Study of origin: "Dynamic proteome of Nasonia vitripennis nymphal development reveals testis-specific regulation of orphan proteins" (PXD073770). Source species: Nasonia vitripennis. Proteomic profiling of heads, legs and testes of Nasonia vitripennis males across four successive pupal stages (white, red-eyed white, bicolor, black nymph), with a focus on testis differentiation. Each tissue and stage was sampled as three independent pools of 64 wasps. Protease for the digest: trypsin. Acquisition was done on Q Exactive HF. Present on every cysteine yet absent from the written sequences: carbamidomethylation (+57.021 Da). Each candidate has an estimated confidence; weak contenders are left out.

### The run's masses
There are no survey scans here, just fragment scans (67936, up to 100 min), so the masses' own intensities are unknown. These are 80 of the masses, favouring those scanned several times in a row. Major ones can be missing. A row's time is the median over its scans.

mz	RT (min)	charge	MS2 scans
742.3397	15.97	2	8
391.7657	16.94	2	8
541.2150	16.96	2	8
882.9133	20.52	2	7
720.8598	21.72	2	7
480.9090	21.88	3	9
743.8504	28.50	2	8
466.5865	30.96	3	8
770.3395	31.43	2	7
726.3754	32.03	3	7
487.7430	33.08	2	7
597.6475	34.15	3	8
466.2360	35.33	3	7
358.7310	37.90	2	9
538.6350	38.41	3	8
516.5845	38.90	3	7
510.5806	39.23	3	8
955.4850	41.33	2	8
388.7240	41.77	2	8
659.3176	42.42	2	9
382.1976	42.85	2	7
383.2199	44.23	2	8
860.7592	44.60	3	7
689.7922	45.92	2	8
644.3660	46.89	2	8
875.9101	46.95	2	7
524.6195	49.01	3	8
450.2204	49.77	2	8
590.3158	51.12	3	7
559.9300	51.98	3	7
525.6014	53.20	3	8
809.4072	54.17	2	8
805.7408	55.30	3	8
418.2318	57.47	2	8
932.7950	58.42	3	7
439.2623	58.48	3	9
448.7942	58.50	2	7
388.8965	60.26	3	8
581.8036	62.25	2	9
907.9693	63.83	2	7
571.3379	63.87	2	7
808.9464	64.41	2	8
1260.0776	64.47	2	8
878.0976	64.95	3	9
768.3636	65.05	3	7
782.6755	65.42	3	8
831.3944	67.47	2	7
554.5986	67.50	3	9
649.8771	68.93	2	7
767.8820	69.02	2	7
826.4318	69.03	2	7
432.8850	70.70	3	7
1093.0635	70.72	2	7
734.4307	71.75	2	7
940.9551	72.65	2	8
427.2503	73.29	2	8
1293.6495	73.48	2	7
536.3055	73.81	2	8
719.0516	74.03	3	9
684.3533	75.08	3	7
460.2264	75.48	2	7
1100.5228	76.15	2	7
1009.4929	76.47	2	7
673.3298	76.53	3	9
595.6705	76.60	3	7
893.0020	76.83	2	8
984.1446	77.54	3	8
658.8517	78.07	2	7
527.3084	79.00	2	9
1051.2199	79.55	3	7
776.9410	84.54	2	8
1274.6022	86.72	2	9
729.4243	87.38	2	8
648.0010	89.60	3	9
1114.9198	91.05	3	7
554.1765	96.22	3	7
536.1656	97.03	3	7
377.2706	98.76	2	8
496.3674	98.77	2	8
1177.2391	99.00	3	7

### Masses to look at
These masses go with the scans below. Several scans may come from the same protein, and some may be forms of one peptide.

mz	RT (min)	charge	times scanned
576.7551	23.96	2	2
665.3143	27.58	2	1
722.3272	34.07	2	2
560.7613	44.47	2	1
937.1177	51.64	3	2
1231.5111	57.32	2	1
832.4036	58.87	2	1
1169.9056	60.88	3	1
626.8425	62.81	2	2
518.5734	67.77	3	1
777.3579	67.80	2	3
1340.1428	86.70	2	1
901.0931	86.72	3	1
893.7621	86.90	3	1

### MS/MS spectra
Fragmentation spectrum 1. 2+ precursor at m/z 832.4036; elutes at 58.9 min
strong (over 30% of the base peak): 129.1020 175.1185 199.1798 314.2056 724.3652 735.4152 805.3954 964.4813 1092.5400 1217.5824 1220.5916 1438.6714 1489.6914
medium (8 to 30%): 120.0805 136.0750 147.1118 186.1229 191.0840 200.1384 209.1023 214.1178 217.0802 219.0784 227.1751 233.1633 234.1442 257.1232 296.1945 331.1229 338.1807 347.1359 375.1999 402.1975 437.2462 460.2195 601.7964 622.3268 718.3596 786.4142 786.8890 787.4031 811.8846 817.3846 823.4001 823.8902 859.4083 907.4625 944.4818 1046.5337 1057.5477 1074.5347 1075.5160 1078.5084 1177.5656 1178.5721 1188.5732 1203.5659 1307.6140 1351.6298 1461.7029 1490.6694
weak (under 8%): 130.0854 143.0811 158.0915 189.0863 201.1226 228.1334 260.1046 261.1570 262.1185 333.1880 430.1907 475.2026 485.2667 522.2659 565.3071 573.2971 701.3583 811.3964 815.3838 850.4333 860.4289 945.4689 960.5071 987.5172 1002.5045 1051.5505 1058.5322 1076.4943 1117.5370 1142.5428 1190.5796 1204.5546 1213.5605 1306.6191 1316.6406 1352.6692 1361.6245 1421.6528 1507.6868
Labelled peaks: 175.1185 (y1 +R) | 522.2659 (y4 +AFE) | 805.3954 (y6 +PW) | 724.3652 (y11^2+) | 217.0802 (b2 +SE) | 331.1229 (b3 +N) | 430.1907 (b4 +V) | 859.4083 (b7 +CLR) | 1142.5428 (b9 +PW) | 1213.5605 (b10 +A) | 1489.6914 (b12 +FE) | 158.0915 (y1-NH3) | 787.4031 (y6-H2O) | 944.4818 (y7-NH3) | 1057.5477 (y8-NH3) | 1217.5824 (y9-NH3) | 1316.6406 (y10-NH3) | 189.0863 (a2) | 402.1975 (a4) | 823.4001 (p-H2O^2+) | 823.8902 (p-NH3^2+) | 120.0805 (Imm-F)
Top candidate: SENVCLRPWAFER
Confidence in the match: very strong, 99%
Another precursor seems to contribute: IISMQQGGDLGQVYR (2+), giving 227.1751 (b2) | 314.2056 (b3) | 338.1807 (y2) | 437.2462 (y3) | 565.3071 (y4) | 622.3268 (y5) | 701.3583 (b6) | 735.4152 (y6) | 907.4625 (y8) | 964.4813 (y9) | 1092.5400 (y10) | 1220.5916 (y11) | 1351.6298 (y12) | 1438.6714 (y13)

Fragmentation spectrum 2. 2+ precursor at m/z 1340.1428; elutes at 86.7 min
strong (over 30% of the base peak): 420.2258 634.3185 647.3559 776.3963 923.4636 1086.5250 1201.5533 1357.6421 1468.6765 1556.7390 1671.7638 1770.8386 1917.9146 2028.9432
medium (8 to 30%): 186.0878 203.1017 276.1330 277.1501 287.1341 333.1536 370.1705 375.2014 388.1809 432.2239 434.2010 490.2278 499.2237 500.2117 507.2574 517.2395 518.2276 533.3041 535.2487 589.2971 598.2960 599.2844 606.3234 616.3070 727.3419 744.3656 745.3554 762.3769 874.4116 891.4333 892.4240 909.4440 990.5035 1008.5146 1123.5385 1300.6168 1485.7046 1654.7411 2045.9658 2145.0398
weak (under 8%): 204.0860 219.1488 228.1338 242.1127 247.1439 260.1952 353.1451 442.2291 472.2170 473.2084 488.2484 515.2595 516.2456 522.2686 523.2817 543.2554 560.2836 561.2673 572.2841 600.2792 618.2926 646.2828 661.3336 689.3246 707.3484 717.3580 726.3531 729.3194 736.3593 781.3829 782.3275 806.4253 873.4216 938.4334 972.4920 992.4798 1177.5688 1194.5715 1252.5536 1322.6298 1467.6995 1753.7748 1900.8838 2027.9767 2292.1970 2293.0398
Labelled peaks: 260.1952 (y2 +LK) | 420.2258 (y3 +C) | 533.3041 (y4 +L) | 647.3559 (y5 +N) | 776.3963 (y6 +E) | 923.4636 (y7 +F) | 1086.5250 (y8 +Y) | 1201.5533 (y9 +D) | 1300.6168 (y10 +V) | 1357.6421 (y11 +G) | 1485.7046 (y12 +Q) | 1556.7390 (y13 +A) | 1671.7638 (y14 +D) | 1770.8386 (y15 +V) | 1917.9146 (y16 +F) | 2045.9658 (y17 +Q) | 2145.0398 (y18 +V) | 203.1017 (b2 +TT) | 388.1809 (b4 +GQ) | 535.2487 (b5 +F) | 634.3185 (b6 +V) | 762.3769 (b7 +Q) | 909.4440 (b8 +F) | 1008.5146 (b9 +V) | 1123.5385 (b10 +D) | 1194.5715 (b11 +A) | 1322.6298 (b12 +Q) | 1467.6995 (y12-H2O) | 1468.6765 (y12-NH3) | 1654.7411 (y14-NH3) | 1900.8838 (y16-NH3) | 2028.9432 (y17-NH3) | 242.1127 (b3-H2O) | 370.1705 (b4-H2O) | 517.2395 (b5-H2O) | 518.2276 (b5-NH3) | 616.3070 (b6-H2O) | 744.3656 (b7-H2O) | 745.3554 (b7-NH3) | 891.4333 (b8-H2O) | 892.4240 (b8-NH3) | 990.5035 (b9-H2O) | 507.2574 (a5) | 606.3234 (a6) | 186.0878 (int. GQ) | 219.1488 (int. FV-CO) | 228.1338 (int. VQ) | 247.1439 (int. FV) | 276.1330 (int. QF) | 287.1341 (int. TGQ) | 333.1536 (int. GQF) | 375.2014 (int. QFV) | 432.2239 (int. GQFV) | 434.2010 (int. TGQF) | 490.2278 (int. QFVD) | 522.2686 (int. FVQF)
Top candidate: TTGQFVQFVDAQGVDYFENLCLK
Confidence in the match: very strong, 99%

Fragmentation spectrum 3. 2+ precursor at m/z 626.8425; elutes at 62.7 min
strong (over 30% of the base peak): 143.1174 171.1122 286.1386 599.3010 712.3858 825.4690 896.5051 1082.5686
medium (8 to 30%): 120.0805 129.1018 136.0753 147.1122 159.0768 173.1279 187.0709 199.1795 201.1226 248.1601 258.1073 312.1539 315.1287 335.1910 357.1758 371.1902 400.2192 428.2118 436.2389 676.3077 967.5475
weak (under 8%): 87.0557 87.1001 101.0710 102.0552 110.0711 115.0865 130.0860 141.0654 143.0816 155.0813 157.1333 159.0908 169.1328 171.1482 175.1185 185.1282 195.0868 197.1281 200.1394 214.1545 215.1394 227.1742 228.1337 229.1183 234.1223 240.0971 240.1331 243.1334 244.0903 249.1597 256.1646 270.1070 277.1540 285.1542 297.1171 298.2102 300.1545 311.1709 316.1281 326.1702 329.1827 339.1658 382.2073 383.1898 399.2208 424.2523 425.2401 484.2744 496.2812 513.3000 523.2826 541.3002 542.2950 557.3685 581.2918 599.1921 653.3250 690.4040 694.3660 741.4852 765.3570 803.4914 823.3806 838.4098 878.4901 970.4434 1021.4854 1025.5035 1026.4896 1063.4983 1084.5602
Labelled peaks: 147.1122 (y1 +K) | 248.1601 (y2 +T) | 335.1910 (y3 +S) | 436.2389 (y4 +T) | 599.3010 (y5 +Y) | 712.3858 (y6 +I) | 825.4690 (y7 +L) | 896.5051 (y8 +A) | 967.5475 (y9 +A) | 484.2744 (y9^2+) | 1082.5686 (y10 +D) | 171.1122 (b2 +GL) | 286.1386 (b3 +D) | 357.1758 (b4 +A) | 428.2118 (b5 +A) | 541.3002 (b6 +L) | 129.1018 (y1-H2O) | 130.0860 (y1-NH3) | 581.2918 (y5-H2O) | 878.4901 (y8-H2O) | 339.1658 (b4-H2O) | 523.2826 (b6-H2O) | 143.1174 (a2) | 329.1827 (a4) | 400.2192 (a5) | 513.3000 (a6) | 115.0865 (int. AA-CO) | 143.0816 (int. AA) | 157.1333 (int. AL-CO) | 159.0768 (int. DA-CO) | 185.1282 (int. AL) | 187.0709 (int. DA) | 199.1795 (int. LI-CO) | 201.1226 (int. LD-CO) | 227.1742 (int. LI) | 229.1183 (int. LD) | 249.1597 (int. IY-CO) | 256.1646 (int. AAL) | 258.1073 (int. DAA) | 277.1540 (int. IY) | 298.2102 (int. ALI) | 300.1545 (int. LDA) | 371.1902 (int. LDAA) | 136.0753 (Imm-Y)
Top candidate: GLDAALIYTSTK
Confidence in the match: very strong, 99%

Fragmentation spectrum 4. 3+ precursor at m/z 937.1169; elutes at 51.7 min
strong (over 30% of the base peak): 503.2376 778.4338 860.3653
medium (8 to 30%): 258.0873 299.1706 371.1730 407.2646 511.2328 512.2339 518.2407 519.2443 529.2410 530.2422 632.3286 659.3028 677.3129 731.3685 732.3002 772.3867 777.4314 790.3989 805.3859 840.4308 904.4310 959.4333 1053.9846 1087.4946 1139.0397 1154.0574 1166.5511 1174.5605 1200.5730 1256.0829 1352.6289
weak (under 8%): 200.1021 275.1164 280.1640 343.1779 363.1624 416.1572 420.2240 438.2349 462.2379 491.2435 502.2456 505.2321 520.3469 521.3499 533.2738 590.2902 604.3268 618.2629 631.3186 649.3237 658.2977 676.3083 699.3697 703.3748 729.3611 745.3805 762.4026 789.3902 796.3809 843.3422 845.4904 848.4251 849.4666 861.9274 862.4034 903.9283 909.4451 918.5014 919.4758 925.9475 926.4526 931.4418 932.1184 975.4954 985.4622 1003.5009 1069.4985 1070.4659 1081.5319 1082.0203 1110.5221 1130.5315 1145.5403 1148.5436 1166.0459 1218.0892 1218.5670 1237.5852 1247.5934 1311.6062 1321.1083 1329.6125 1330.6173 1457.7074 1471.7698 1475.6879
Labelled peaks: 503.2376 (y4) | 618.2629 (y5 +D) | 732.3002 (y6 +N) | 860.3653 (y7 +Q) | 959.4333 (y8 +V) | 1087.4946 (y9 +Q) | 1200.5730 (y10 +L) | 1329.6125 (y11 +E) | 1457.7074 (y12 +K) | 729.3611 (y12^2+) | 903.9283 (y15^2+ +YAD) | 985.4622 (y16^2+ +Y) | 1053.9846 (y17^2+ +H) | 1110.5221 (y18^2+ +L) | 1139.0397 (y19^2+ +G) | 1174.5605 (y20^2+ +A) | 1256.0829 (y21^2+ +Y) | 299.1706 (b3 +VAQ) | 462.2379 (b4 +Y) | 533.2738 (b5 +A) | 590.2902 (b6 +G) | 703.3748 (b7 +L) | 840.4308 (b8 +H) | 1003.5009 (b9 +Y) | 502.2456 (b9^2+) | 1166.5511 (b10 +Y) | 1237.5852 (b11 +A) | 1352.6289 (b12 +D) | 805.3859 (b14^2+ +KE) | 861.9274 (b15^2+ +L) | 925.9475 (b16^2+ +Q) | 975.4954 (b17^2+ +V) | 1154.0574 (b20^2+ +QND) | 843.3422 (y7-NH3) | 1069.4985 (y9-H2O) | 1070.4659 (y9-NH3) | 1311.6062 (y11-H2O) | 1130.5315 (y19-NH3^2+) | 1166.0459 (y20-NH3^2+) | 1247.5934 (y21-NH3^2+) | 1148.5436 (b10-H2O) | 796.3809 (b14-H2O^2+) | 1145.5403 (b20-NH3^2+) | 931.4418 (p-NH3^3+) | 200.1021 (int. AQ) | 363.1624 (int. AQY) | 926.4526 (b16^2+ isotope) | 1330.6173 (y11 isotope)
Top candidate: VAQYAGLHYYADKELQVQNDPACR
Confidence in the match: very strong, 99%

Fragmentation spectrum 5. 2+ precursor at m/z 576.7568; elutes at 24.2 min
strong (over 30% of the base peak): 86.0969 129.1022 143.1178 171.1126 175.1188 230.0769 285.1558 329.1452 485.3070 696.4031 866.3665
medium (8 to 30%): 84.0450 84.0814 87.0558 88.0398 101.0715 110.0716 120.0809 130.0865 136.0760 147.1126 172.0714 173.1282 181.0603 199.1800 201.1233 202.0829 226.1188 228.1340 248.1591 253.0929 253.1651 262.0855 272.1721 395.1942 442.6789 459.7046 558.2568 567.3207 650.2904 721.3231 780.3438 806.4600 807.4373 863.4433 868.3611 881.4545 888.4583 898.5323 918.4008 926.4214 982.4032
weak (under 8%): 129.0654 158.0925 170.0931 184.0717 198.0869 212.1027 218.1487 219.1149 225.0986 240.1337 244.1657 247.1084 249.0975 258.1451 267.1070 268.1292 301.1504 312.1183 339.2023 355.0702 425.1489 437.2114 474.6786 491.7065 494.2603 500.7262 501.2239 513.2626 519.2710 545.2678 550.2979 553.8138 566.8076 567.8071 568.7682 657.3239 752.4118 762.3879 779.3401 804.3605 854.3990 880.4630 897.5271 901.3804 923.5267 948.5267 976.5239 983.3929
Labelled peaks: 147.1126 (y1 +K) | 248.1591 (y2 +T) | 395.1942 (y3 +M(ox)) | 558.2568 (y4 +Y) | 721.3231 (y5 +Y) | 868.3611 (y6 +M(ox)) | 982.4032 (y7 +N) | 491.7065 (y7^2+) | 171.1126 (b2 +AV) | 285.1558 (b3 +N) | 129.1022 (y1-H2O) | 130.0865 (y1-NH3) | 494.2603 (y4-CH4SO) | 657.3239 (y5-CH4SO) | 804.3605 (y6-CH4SO) | 918.4008 (y7-CH4SO) | 459.7046 (y7-CH4SO^2+) | 268.1292 (b3-NH3) | 143.1178 (a2) | 425.1489 (int. NM(ox)Y) | 84.0814 (Imm-K-NH3) | 87.0558 (Imm-N) | 136.0760 (Imm-Y)
Top candidate: AVNM(ox)YYM(ox)TK
Confidence in the match: very strong, 99%

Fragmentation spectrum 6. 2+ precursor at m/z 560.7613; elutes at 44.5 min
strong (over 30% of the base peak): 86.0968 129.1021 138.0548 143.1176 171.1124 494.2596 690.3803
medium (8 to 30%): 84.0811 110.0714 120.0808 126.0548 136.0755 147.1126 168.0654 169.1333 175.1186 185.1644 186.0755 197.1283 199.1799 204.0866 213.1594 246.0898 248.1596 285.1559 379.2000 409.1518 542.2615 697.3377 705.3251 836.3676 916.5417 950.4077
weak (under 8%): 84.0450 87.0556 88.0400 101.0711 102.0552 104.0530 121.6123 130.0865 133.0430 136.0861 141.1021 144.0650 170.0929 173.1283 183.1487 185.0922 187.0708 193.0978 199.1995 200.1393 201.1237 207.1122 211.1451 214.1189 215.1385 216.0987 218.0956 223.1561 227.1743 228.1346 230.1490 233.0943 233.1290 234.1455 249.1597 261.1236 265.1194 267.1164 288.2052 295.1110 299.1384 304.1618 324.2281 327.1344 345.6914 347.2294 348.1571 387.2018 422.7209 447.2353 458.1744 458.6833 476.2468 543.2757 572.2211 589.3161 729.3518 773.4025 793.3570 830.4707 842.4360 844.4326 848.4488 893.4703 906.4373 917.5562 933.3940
Compared with scan 5, this peptide measures about 31.99 Da lighter. Shared peaks include scan 5's b2, b3, y1 and y2. Shifted by that mass: that scan's y6 to 836.3676, y7 to 950.4077.
Labelled peaks: 147.1126 (y1 +K) | 248.1596 (y2 +T) | 379.2000 (y3 +M) | 542.2615 (y4 +Y) | 705.3251 (y5 +Y) | 836.3676 (y6 +M) | 950.4077 (y7 +N) | 171.1124 (b2 +AV) | 285.1559 (b3 +N) | 129.1021 (y1-H2O) | 130.0865 (y1-NH3) | 230.1490 (y2-H2O) | 143.1176 (a2) | 409.1518 (int. NMY) | 458.1744 (int. MYY) | 84.0811 (Imm-K-NH3) | 87.0556 (Imm-N) | 104.0530 (Imm-M) | 136.0755 (Imm-Y)
Top candidate: AVNMYYMTK
Confidence in the match: very strong, 99%

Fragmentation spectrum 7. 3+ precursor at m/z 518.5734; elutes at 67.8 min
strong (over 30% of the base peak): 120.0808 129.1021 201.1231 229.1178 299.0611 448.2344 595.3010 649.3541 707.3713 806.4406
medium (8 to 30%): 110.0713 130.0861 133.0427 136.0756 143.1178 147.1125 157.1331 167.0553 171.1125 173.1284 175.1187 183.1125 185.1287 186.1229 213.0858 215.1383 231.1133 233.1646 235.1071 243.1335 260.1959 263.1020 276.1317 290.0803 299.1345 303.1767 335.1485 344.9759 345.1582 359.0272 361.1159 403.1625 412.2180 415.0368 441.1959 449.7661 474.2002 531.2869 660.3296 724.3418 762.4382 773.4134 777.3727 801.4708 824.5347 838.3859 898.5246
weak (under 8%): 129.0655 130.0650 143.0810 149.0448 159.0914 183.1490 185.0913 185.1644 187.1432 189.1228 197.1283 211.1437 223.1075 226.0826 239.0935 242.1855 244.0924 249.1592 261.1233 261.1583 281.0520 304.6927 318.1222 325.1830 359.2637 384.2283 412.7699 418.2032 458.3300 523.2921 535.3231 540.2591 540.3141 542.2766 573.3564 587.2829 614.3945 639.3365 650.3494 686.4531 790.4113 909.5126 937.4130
Labelled peaks: 175.1187 (y1 +R) | 335.1485 (y2 +C) | 448.2344 (y3 +L) | 595.3010 (y4 +F) | 724.3418 (y5 +E) | 838.3859 (y6 +N) | 185.1287 (b2 +IA) | 345.1582 (b3 +C) | 474.2002 (b4 +E) | 587.2829 (b5 +I) | 318.1222 (y2-NH3) | 157.1331 (a2) | 361.1159 (int. ACE) | 403.1625 (int. CEI) | 120.0808 (Imm-F) | 133.0427 (Imm-C(cam))
Top candidate: IACEIENEFLCR
Confidence in the match: very strong, 99%
Another precursor seems to contribute: IKPSNLPDLDVVLK (3+), giving 147.1125 (y1) | 242.1855 (b2) | 260.1959 (y2) | 359.2637 (y3) | 458.3300 (y4) | 540.3141 (b5) | 573.3564 (y5) | 801.4708 (y7) | 898.5246 (y8)

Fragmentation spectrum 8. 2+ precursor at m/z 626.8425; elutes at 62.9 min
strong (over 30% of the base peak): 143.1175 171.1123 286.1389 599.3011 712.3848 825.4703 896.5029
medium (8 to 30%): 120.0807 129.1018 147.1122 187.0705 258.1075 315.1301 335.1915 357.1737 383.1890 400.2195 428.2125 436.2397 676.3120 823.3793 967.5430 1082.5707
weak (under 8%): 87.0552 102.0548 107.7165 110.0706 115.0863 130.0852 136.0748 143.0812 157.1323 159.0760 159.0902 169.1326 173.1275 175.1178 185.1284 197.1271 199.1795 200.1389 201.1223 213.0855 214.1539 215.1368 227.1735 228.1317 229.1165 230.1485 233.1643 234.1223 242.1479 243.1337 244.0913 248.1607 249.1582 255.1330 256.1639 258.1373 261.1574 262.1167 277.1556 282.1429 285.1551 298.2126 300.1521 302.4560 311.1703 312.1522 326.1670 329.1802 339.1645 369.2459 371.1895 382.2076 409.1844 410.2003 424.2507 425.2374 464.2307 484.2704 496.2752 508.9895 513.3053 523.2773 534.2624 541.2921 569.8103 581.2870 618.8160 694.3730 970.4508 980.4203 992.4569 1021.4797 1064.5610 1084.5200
The same precursor as scan 3 and at about the same time. Recurring here: that scan's y4, y5, y6, y7, y8, y9, y9^2+ and y10.
Labelled peaks: 147.1122 (y1 +K) | 248.1607 (y2 +T) | 335.1915 (y3 +S) | 436.2397 (y4 +T) | 599.3011 (y5 +Y) | 712.3848 (y6 +I) | 825.4703 (y7 +L) | 896.5029 (y8 +A) | 967.5430 (y9 +A) | 484.2704 (y9^2+) | 1082.5707 (y10 +D) | 171.1123 (b2 +GL) | 286.1389 (b3 +D) | 357.1737 (b4 +A) | 428.2125 (b5 +A) | 541.2921 (b6 +L) | 129.1018 (y1-H2O) | 130.0852 (y1-NH3) | 230.1485 (y2-H2O) | 581.2870 (y5-H2O) | 694.3730 (y6-H2O) | 1064.5610 (y10-H2O) | 339.1645 (b4-H2O) | 410.2003 (b5-H2O) | 143.1175 (a2) | 329.1802 (a4) | 400.2195 (a5) | 513.3053 (a6) | 115.0863 (int. AA-CO) | 143.0812 (int. AA) | 157.1323 (int. AL-CO) | 159.0760 (int. DA-CO) | 185.1284 (int. AL) | 187.0705 (int. DA) | 199.1795 (int. LI-CO) | 201.1223 (int. LD-CO) | 227.1735 (int. LI) | 229.1165 (int. LD) | 249.1582 (int. IY-CO) | 256.1639 (int. AAL) | 258.1075 (int. DAA) | 277.1556 (int. IY) | 298.2126 (int. ALI) | 300.1521 (int. LDA) | 369.2459 (int. AALI) | 371.1895 (int. LDAA) | 136.0748 (Imm-Y)
Top candidate: GLDAALIYTSTK
Confidence in the match: very strong, 99%

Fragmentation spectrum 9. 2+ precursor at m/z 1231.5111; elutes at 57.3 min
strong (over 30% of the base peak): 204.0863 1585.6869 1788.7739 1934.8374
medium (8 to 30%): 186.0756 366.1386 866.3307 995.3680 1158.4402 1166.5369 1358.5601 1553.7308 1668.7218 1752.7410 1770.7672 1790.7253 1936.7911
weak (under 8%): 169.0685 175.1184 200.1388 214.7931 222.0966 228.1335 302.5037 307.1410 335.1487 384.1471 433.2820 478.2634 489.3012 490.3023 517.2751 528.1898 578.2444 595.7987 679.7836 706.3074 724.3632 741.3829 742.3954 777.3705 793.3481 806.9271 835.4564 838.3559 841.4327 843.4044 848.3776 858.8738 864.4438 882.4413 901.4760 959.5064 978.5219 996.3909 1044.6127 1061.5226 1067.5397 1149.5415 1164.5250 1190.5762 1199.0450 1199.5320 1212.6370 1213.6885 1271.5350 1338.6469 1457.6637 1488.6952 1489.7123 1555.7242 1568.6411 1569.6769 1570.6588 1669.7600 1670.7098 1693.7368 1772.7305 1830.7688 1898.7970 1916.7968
Labelled peaks: 175.1184 (y1 +R) | 335.1487 (y2 +C) | 578.2444 (y4 +GW) | 706.3074 (y5 +Q) | 866.3307 (y6 +C) | 995.3680 (y7 +E) | 1158.4402 (y8 +Y) | 1271.5350 (y9 +L) | 1358.5601 (y10 +S) | 679.7836 (y10^2+) | 228.1335 (b2 +NL) | 200.1388 (a2) | 186.0756 (oxonium HexNAc-H2O) | 204.0863 (oxonium HexNAc) | 366.1386 (oxonium HexHexNAc) | 528.1898 (oxonium Hex2HexNAc) | 793.3481 (Y0^2+) | 1585.6869 (Y0) | 1788.7739 (Y1) | 1934.8374 (Y1+Fuc)
Top candidate: N(HexNAc2Hex2Fuc1)LSLYECQGWCR
Confidence in the match: strong, 90%

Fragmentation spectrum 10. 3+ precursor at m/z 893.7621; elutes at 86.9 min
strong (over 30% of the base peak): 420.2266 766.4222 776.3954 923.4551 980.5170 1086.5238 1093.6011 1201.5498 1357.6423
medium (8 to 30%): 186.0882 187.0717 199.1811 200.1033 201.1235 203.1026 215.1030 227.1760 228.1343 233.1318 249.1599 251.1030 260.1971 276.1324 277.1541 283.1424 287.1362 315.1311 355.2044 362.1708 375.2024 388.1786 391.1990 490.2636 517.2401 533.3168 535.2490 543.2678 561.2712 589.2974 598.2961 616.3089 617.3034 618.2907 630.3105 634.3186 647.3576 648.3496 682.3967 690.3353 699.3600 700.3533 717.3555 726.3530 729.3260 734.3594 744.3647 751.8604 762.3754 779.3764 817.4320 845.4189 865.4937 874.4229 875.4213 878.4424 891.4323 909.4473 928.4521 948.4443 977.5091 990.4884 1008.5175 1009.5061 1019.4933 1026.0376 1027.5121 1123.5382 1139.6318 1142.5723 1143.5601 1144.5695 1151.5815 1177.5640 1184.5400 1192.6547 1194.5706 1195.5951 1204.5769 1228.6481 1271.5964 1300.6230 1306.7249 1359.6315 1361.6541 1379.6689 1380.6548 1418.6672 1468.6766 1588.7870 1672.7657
Same neutral mass as scan 2, in a different charge state and at about the same time. The peaks in common include scan 2's y4, y5, y6, y7, y8, y9, y10 and y11.
Labelled peaks: 260.1971 (y2 +LK) | 420.2266 (y3 +C) | 533.3168 (y4 +L) | 647.3576 (y5 +N) | 776.3954 (y6 +E) | 923.4551 (y7 +F) | 1086.5238 (y8 +Y) | 1201.5498 (y9 +D) | 1300.6230 (y10 +V) | 1357.6423 (y11 +G) | 203.1026 (b2 +TT) | 388.1786 (b4 +GQ) | 535.2490 (b5 +F) | 634.3186 (b6 +V) | 762.3754 (b7 +Q) | 909.4473 (b8 +F) | 1008.5175 (b9 +V) | 1123.5382 (b10 +D) | 1194.5706 (b11 +A) | 1379.6689 (b13 +QG) | 1184.5400 (y9-NH3) | 1468.6766 (y12-NH3) | 734.3594 (y12-H2O^2+) | 517.2401 (b5-H2O) | 616.3089 (b6-H2O) | 744.3647 (b7-H2O) | 891.4323 (b8-H2O) | 990.4884 (b9-H2O) | 1177.5640 (b11-NH3) | 1361.6541 (b13-H2O) | 980.5170 (a9) | 186.0882 (int. GQ) | 187.0717 (int. DA) | 200.1033 (int. AQ) | 215.1030 (int. VD) | 228.1343 (int. VQ) | 276.1324 (int. QF) | 287.1362 (int. TGQ) | 315.1311 (int. DAQ) | 362.1708 (int. FVD) | 375.2024 (int. QFV)
Top candidate: TTGQFVQFVDAQGVDYFENLCLK
Confidence in the match: very strong, 99%

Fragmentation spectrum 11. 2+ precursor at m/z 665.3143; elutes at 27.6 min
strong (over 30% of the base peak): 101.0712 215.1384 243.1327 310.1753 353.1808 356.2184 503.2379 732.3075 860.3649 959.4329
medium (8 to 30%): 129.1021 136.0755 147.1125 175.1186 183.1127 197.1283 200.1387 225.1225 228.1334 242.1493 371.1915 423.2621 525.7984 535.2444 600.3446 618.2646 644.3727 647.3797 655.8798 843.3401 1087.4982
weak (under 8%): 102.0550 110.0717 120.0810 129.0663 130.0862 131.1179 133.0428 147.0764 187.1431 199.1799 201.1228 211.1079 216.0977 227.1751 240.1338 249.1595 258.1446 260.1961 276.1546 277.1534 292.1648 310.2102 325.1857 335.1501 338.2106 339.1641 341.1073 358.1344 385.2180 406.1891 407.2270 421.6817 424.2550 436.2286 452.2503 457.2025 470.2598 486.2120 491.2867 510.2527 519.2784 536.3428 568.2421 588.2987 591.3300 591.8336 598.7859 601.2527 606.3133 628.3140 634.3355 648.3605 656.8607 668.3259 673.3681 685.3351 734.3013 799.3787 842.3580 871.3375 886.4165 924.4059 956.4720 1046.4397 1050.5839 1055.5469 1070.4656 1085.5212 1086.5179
Compared with scan 4, the neutral mass is about 1479.71 Da lighter. Recurring here: that scan's y4, y5, y6, y7, y8 and y9.
Labelled peaks: 175.1186 (y1 +R) | 335.1501 (y2 +C) | 406.1891 (y3 +A) | 503.2379 (y4 +P) | 618.2646 (y5 +D) | 732.3075 (y6 +N) | 860.3649 (y7 +Q) | 959.4329 (y8 +V) | 1087.4982 (y9 +Q) | 243.1327 (b2 +EL) | 371.1915 (b3 +Q) | 470.2598 (b4 +V) | 486.2120 (y4-NH3) | 842.3580 (y7-H2O) | 843.3401 (y7-NH3) | 421.6817 (y7-H2O^2+) | 1070.4656 (y9-NH3) | 535.2444 (y9-H2O^2+) | 225.1225 (b2-H2O) | 353.1808 (b3-H2O) | 452.2503 (b4-H2O) | 102.0550 (a1) | 215.1384 (a2) | 200.1387 (int. QV-CO) | 228.1334 (int. QV) | 242.1493 (int. LQ) | 358.1344 (int. QND) | 457.2025 (int. VQND) | 101.0712 (Imm-Q) | 133.0428 (Imm-C(cam))
Top candidate: ELQVQNDPACR
Confidence in the match: very strong, 99%

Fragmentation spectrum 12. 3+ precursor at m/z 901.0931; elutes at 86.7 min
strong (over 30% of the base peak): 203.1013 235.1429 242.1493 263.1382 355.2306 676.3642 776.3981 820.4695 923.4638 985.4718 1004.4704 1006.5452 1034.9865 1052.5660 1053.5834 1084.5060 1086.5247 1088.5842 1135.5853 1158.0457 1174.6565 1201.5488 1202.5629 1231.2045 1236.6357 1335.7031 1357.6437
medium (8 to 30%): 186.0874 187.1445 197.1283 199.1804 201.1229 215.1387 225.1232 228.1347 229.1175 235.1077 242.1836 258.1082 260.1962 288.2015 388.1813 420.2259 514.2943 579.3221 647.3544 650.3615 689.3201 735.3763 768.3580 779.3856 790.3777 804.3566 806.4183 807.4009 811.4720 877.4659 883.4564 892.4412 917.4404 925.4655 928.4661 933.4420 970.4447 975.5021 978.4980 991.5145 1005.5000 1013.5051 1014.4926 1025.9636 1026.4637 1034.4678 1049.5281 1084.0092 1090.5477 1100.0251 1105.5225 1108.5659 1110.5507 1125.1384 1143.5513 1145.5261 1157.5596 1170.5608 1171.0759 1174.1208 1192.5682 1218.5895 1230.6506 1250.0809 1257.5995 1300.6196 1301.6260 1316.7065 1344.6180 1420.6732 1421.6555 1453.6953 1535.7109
Against scan 2, this peptide measures about 21.99 Da heavier. Shared peaks include scan 2's y3, y5, y6, y7, y8, y9, y10 and y11. Moved by the same mass: that scan's b10 to 1145.5261, b12 to 1344.6180.
Labelled peaks: 260.1962 (y2 +LK) | 420.2259 (y3 +C) | 647.3544 (y5 +NL) | 776.3981 (y6 +E) | 923.4638 (y7 +F) | 1086.5247 (y8 +Y) | 1201.5488 (y9 +D) | 1300.6196 (y10 +V) | 1357.6437 (y11 +G) | 970.4447 (y16^2+) | 1034.4678 (y17^2+ +Q) | 1084.0092 (y18^2+ +V) | 1250.0809 (y21^2+ +GQF) | 203.1013 (b2 +TT) | 388.1813 (b4 +GQ) | 1145.5261 (b10) | 1344.6180 (b12 +AQ) | 242.1836 (y2-H2O) | 1025.9636 (y17-NH3^2+) | 1026.4637 (y17-NH3^2+ isotope) | 1084.5060 (y18^2+ isotope) | 1301.6260 (y10 isotope)
Top candidate: TTGQFVQFVDAQGVDYFENLCLK + a sodium ion in place of a proton (+21.982 Da) (site open)
Confidence in the match: strong, 90%

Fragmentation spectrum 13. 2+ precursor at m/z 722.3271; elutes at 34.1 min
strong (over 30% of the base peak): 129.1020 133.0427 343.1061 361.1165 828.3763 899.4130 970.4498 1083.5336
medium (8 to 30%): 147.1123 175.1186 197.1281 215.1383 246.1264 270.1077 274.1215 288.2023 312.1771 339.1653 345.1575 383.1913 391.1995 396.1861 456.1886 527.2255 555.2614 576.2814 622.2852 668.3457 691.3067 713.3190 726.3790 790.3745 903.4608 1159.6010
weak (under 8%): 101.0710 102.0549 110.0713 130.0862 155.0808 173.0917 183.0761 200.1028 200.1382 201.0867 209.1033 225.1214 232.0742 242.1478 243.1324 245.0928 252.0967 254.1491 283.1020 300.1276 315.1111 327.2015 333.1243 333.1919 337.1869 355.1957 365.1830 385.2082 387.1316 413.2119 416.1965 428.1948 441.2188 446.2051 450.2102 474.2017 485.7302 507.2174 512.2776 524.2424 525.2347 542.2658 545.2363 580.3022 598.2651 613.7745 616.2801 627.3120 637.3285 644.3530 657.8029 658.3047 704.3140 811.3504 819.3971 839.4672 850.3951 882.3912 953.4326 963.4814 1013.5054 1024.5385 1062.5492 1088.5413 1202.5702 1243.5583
Labelled peaks: 175.1186 (y1 +R) | 312.1771 (y2 +H) | 441.2188 (y3 +E) | 555.2614 (y4 +N) | 668.3457 (y5 +L) | 828.3763 (y6 +C) | 899.4130 (y7 +A) | 450.2102 (y7^2+) | 970.4498 (y8 +A) | 485.7302 (y8^2+) | 1083.5336 (y9 +L) | 542.2658 (y9^2+) | 1243.5583 (y10 +C) | 622.2852 (y10^2+) | 657.8029 (y11^2+ +A) | 201.0867 (b2 +EA) | 361.1165 (b3 +C) | 474.2017 (b4 +L) | 545.2363 (b5 +A) | 616.2801 (b6 +A) | 811.3504 (y6-NH3) | 882.3912 (y7-NH3) | 613.7745 (y10-NH3^2+) | 183.0761 (b2-H2O) | 343.1061 (b3-H2O) | 456.1886 (b4-H2O) | 527.2255 (b5-H2O) | 598.2651 (b6-H2O) | 102.0549 (a1) | 173.0917 (a2) | 333.1243 (a3) | 446.2051 (a4) | 713.3190 (p-H2O^2+) | 232.0742 (int. AC) | 246.1264 (int. CL-CO) | 274.1215 (int. CL) | 345.1575 (int. ACL) | 416.1965 (int. ACLA) | 110.0713 (Imm-H) | 133.0427 (Imm-C(cam)) | 658.3047 (y11^2+ isotope)
Top candidate: EACLAACLNEHR
Confidence in the match: very strong, 99%

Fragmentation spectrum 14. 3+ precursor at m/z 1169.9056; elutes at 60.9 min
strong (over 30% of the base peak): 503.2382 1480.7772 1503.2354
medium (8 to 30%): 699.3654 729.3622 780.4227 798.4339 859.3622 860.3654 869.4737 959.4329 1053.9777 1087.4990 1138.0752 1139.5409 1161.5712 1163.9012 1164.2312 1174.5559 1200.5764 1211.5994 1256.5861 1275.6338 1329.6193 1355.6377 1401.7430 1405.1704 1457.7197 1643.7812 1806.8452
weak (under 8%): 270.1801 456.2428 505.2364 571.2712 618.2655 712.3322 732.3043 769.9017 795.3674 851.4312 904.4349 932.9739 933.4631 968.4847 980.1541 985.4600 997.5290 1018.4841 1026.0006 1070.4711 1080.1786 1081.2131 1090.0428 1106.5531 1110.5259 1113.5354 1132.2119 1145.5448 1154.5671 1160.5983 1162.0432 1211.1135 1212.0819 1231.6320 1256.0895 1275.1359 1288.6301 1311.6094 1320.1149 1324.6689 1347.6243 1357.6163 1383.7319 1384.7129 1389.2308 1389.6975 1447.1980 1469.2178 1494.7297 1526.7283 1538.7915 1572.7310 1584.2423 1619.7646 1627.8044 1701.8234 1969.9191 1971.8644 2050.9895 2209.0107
Relative to scan 4, this peptide measures about 698.37 Da heavier. Shared peaks include that scan's y11, y12, y12^2+, y16^2+, y17^2+, y18^2+, y20^2+ and y21^2+. Moved by the same mass: that scan's b3 to 997.5290 (b10 here), b4 to 1160.5983 (b11 here), b5 to 1231.6320 (b12 here), b7 to 1401.7430 (b14 here), b8 to 1538.7915 (b15 here).
Labelled peaks: 503.2382 (y4) | 618.2655 (y5 +D) | 732.3043 (y6 +N) | 860.3654 (y7 +Q) | 959.4329 (y8 +V) | 1087.4990 (y9 +Q) | 1200.5764 (y10 +L) | 1329.6193 (y11 +E) | 1457.7197 (y12 +K) | 729.3622 (y12^2+) | 1572.7310 (y13 +D) | 1643.7812 (y14 +A) | 1806.8452 (y15 +Y) | 1969.9191 (y16 +Y) | 985.4600 (y16^2+) | 1053.9777 (y17^2+ +H) | 1110.5259 (y18^2+ +L) | 1174.5559 (y20^2+ +AG) | 1256.0895 (y21^2+ +Y) | 1320.1149 (y22^2+ +Q) | 1355.6377 (y23^2+ +A) | 1405.1704 (y24^2+ +V) | 1469.2178 (y25^2+ +K) | 1526.7283 (y26^2+ +D) | 1584.2423 (y27^2+ +D) | 1619.7646 (y28^2+ +A) | 1080.1786 (y28^3+) | 1132.2119 (y30^3+ +GV) | 270.1801 (b3 +IGV) | 456.2428 (b5 +AD) | 571.2712 (b6 +D) | 699.3654 (b7 +K) | 798.4339 (b8 +V) | 869.4737 (b9 +A) | 997.5290 (b10 +Q) | 1160.5983 (b11 +Y) | 1231.6320 (b12 +A) | 1401.7430 (b14 +GL) | 1538.7915 (b15 +H) | 769.9017 (b15^2+) | 851.4312 (b16^2+ +Y) | 932.9739 (b17^2+ +Y) | 968.4847 (b18^2+ +A) | 2050.9895 (b19 +D) | 1026.0006 (b19^2+) | 1090.0428 (b20^2+ +K) | 1154.5671 (b21^2+ +E) | 1211.1135 (b22^2+ +L) | 1275.1359 (b23^2+ +Q) | 1324.6689 (b24^2+ +V) | 1503.2354 (b27^2+ +QND) | 1070.4711 (y9-NH3) | 1311.6094 (y11-H2O) | 780.4227 (b8-H2O) | 1383.7319 (b14-H2O) | 1384.7129 (b14-NH3) | 1494.7297 (b27-NH3^2+) | 1163.9012 (p-H2O^3+) | 1164.2312 (p-NH3^3+) | 1256.5861 (y21^2+ isotope) | 1275.6338 (b23^2+ isotope)
Top candidate: IGVADDKVAQYAGLHYYADKELQVQNDPACR
Confidence in the match: very strong, 99%

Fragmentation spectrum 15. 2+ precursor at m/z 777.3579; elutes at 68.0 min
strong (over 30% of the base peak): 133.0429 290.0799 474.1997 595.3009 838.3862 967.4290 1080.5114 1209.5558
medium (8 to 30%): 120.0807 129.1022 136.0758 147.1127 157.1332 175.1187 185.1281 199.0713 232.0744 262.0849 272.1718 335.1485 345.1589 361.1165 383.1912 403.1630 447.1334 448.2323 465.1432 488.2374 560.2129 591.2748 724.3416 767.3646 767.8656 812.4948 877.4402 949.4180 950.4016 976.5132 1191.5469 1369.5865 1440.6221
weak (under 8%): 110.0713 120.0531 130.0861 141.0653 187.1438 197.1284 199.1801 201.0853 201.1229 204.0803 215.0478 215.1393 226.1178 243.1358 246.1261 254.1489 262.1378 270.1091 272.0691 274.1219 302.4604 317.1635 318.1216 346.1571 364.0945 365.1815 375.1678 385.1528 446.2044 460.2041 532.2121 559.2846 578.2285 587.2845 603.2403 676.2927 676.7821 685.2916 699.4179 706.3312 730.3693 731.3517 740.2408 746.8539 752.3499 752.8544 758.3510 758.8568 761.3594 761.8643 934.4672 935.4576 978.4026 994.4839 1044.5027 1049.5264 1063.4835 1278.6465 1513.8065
The same neutral mass as scan 7, at another charge and at about the same time. Shared peaks include that scan's b4, b5, y1, y2, y3, y4, y5 and y6.
Labelled peaks: 175.1187 (y1 +R) | 335.1485 (y2 +C) | 448.2323 (y3 +L) | 595.3009 (y4 +F) | 724.3416 (y5 +E) | 838.3862 (y6 +N) | 967.4290 (y7 +E) | 1080.5114 (y8 +I) | 1209.5558 (y9 +E) | 1369.5865 (y10 +C) | 685.2916 (y10^2+) | 1440.6221 (y11 +A) | 185.1281 (b2 +IA) | 345.1589 (b3 +C) | 474.1997 (b4 +E) | 587.2845 (b5 +I) | 318.1216 (y2-NH3) | 706.3312 (y5-H2O) | 949.4180 (y7-H2O) | 950.4016 (y7-NH3) | 1063.4835 (y8-NH3) | 1191.5469 (y9-H2O) | 676.2927 (y10-H2O^2+) | 676.7821 (y10-NH3^2+) | 157.1332 (a2) | 317.1635 (a3) | 446.2044 (a4) | 204.0803 (int. AC-CO) | 215.1393 (int. EI-CO) | 232.0744 (int. AC) | 243.1358 (int. EI) | 246.1261 (int. LC-CO) | 262.0849 (int. CE-CO) | 272.0691 (int. CE-H2O) | 274.1219 (int. LC) | 290.0799 (int. CE) | 361.1165 (int. ACE) | 385.1528 (int. CEI-H2O) | 403.1630 (int. CEI) | 120.0807 (Imm-F) | 133.0429 (Imm-C(cam))
Top candidate: IACEIENEFLCR
Confidence in the match: very strong, 99%

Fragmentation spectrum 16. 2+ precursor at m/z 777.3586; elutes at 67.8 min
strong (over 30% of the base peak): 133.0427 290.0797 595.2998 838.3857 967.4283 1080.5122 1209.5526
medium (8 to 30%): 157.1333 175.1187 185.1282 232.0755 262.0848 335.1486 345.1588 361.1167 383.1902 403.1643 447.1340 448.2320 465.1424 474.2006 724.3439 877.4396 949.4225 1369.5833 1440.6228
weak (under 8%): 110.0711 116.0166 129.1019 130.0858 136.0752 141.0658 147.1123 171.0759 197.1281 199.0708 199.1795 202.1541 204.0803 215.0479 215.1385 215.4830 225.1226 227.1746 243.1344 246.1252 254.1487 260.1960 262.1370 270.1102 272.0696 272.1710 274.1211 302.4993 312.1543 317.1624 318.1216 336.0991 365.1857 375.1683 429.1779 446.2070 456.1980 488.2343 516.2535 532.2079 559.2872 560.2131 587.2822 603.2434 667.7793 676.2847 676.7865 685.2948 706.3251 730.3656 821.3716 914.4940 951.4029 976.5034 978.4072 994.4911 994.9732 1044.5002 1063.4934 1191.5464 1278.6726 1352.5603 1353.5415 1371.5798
Same precursor as scan 15 and at about the same time. Recurring here: that scan's y5, y6, y7, y8, y9, y10, y10^2+ and y11.
Labelled peaks: 175.1187 (y1 +R) | 335.1486 (y2 +C) | 448.2320 (y3 +L) | 595.2998 (y4 +F) | 724.3439 (y5 +E) | 838.3857 (y6 +N) | 967.4283 (y7 +E) | 1080.5122 (y8 +I) | 1209.5526 (y9 +E) | 1369.5833 (y10 +C) | 685.2948 (y10^2+) | 1440.6228 (y11 +A) | 185.1282 (b2 +IA) | 345.1588 (b3 +C) | 474.2006 (b4 +E) | 587.2822 (b5 +I) | 318.1216 (y2-NH3) | 949.4225 (y7-H2O) | 1063.4934 (y8-NH3) | 1191.5464 (y9-H2O) | 1352.5603 (y10-NH3) | 676.2847 (y10-H2O^2+) | 676.7865 (y10-NH3^2+) | 157.1333 (a2) | 317.1624 (a3) | 446.2070 (a4) | 559.2872 (a5) | 204.0803 (int. AC-CO) | 215.1385 (int. EI-CO) | 225.1226 (int. EI-H2O) | 232.0755 (int. AC) | 243.1344 (int. EI) | 246.1252 (int. LC-CO) | 262.0848 (int. CE-CO) | 272.0696 (int. CE-H2O) | 274.1211 (int. LC) | 290.0797 (int. CE) | 361.1167 (int. ACE) | 403.1643 (int. CEI) | 532.2079 (int. CEIE) | 133.0427 (Imm-C(cam))
Top candidate: IACEIENEFLCR
Confidence in the match: very strong, 99%

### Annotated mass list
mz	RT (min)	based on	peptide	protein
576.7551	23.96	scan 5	AVNM(ox)YYM(ox)TK	Cuticlin-1 (A0A7M7H8Z0)
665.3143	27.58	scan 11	ELQVQNDPACR	Cuticlin-1 (A0A7M7H8Z0)
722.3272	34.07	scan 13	EACLAACLNEHR	Cuticlin-1 (A0A7M7H8Z0)
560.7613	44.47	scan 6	AVNMYYMTK	Cuticlin-1 (A0A7M7H8Z0)
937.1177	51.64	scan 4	VAQYAGLHYYADKELQVQNDPACR	Cuticlin-1 (A0A7M7H8Z0)
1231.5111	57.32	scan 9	N(HexNAc2Hex2Fuc1)LSLYECQGWCR	Cuticlin-1 (A0A7M7H8Z0)
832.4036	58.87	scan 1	SENVCLRPWAFER	Cuticlin-1 (A0A7M7H8Z0)
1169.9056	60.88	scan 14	IGVADDKVAQYAGLHYYADKELQVQNDPACR	Cuticlin-1 (A0A7M7H8Z0)
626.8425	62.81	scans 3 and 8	GLDAALIYTSTK	Cuticlin-1 (A0A7M7H8Z0)
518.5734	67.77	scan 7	IACEIENEFLCR	Cuticlin-1 (A0A7M7H8Z0)
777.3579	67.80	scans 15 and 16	IACEIENEFLCR	Cuticlin-1 (A0A7M7H8Z0)
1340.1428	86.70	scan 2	TTGQFVQFVDAQGVDYFENLCLK	Cuticlin-1 (A0A7M7H8Z0)
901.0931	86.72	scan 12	TTGQFVQFVDAQGVDYFENLCLK + a sodium ion in place of a proton (+21.982 Da) (site open)	Cuticlin-1 (A0A7M7H8Z0)
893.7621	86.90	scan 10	TTGQFVQFVDAQGVDYFENLCLK	Cuticlin-1 (A0A7M7H8Z0)

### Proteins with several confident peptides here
- Scans 1, 2, 3, 4, 5, 6, 7, 8, 9, 10, 11, 12, 13, 14, 15 and 16: 10 peptides of Cuticlin-1 (A0A7M7H8Z0). These scans cover residues 50-61, 104-112, 117-129, 137-160, 184-206 and 222-264 of its 699 residues.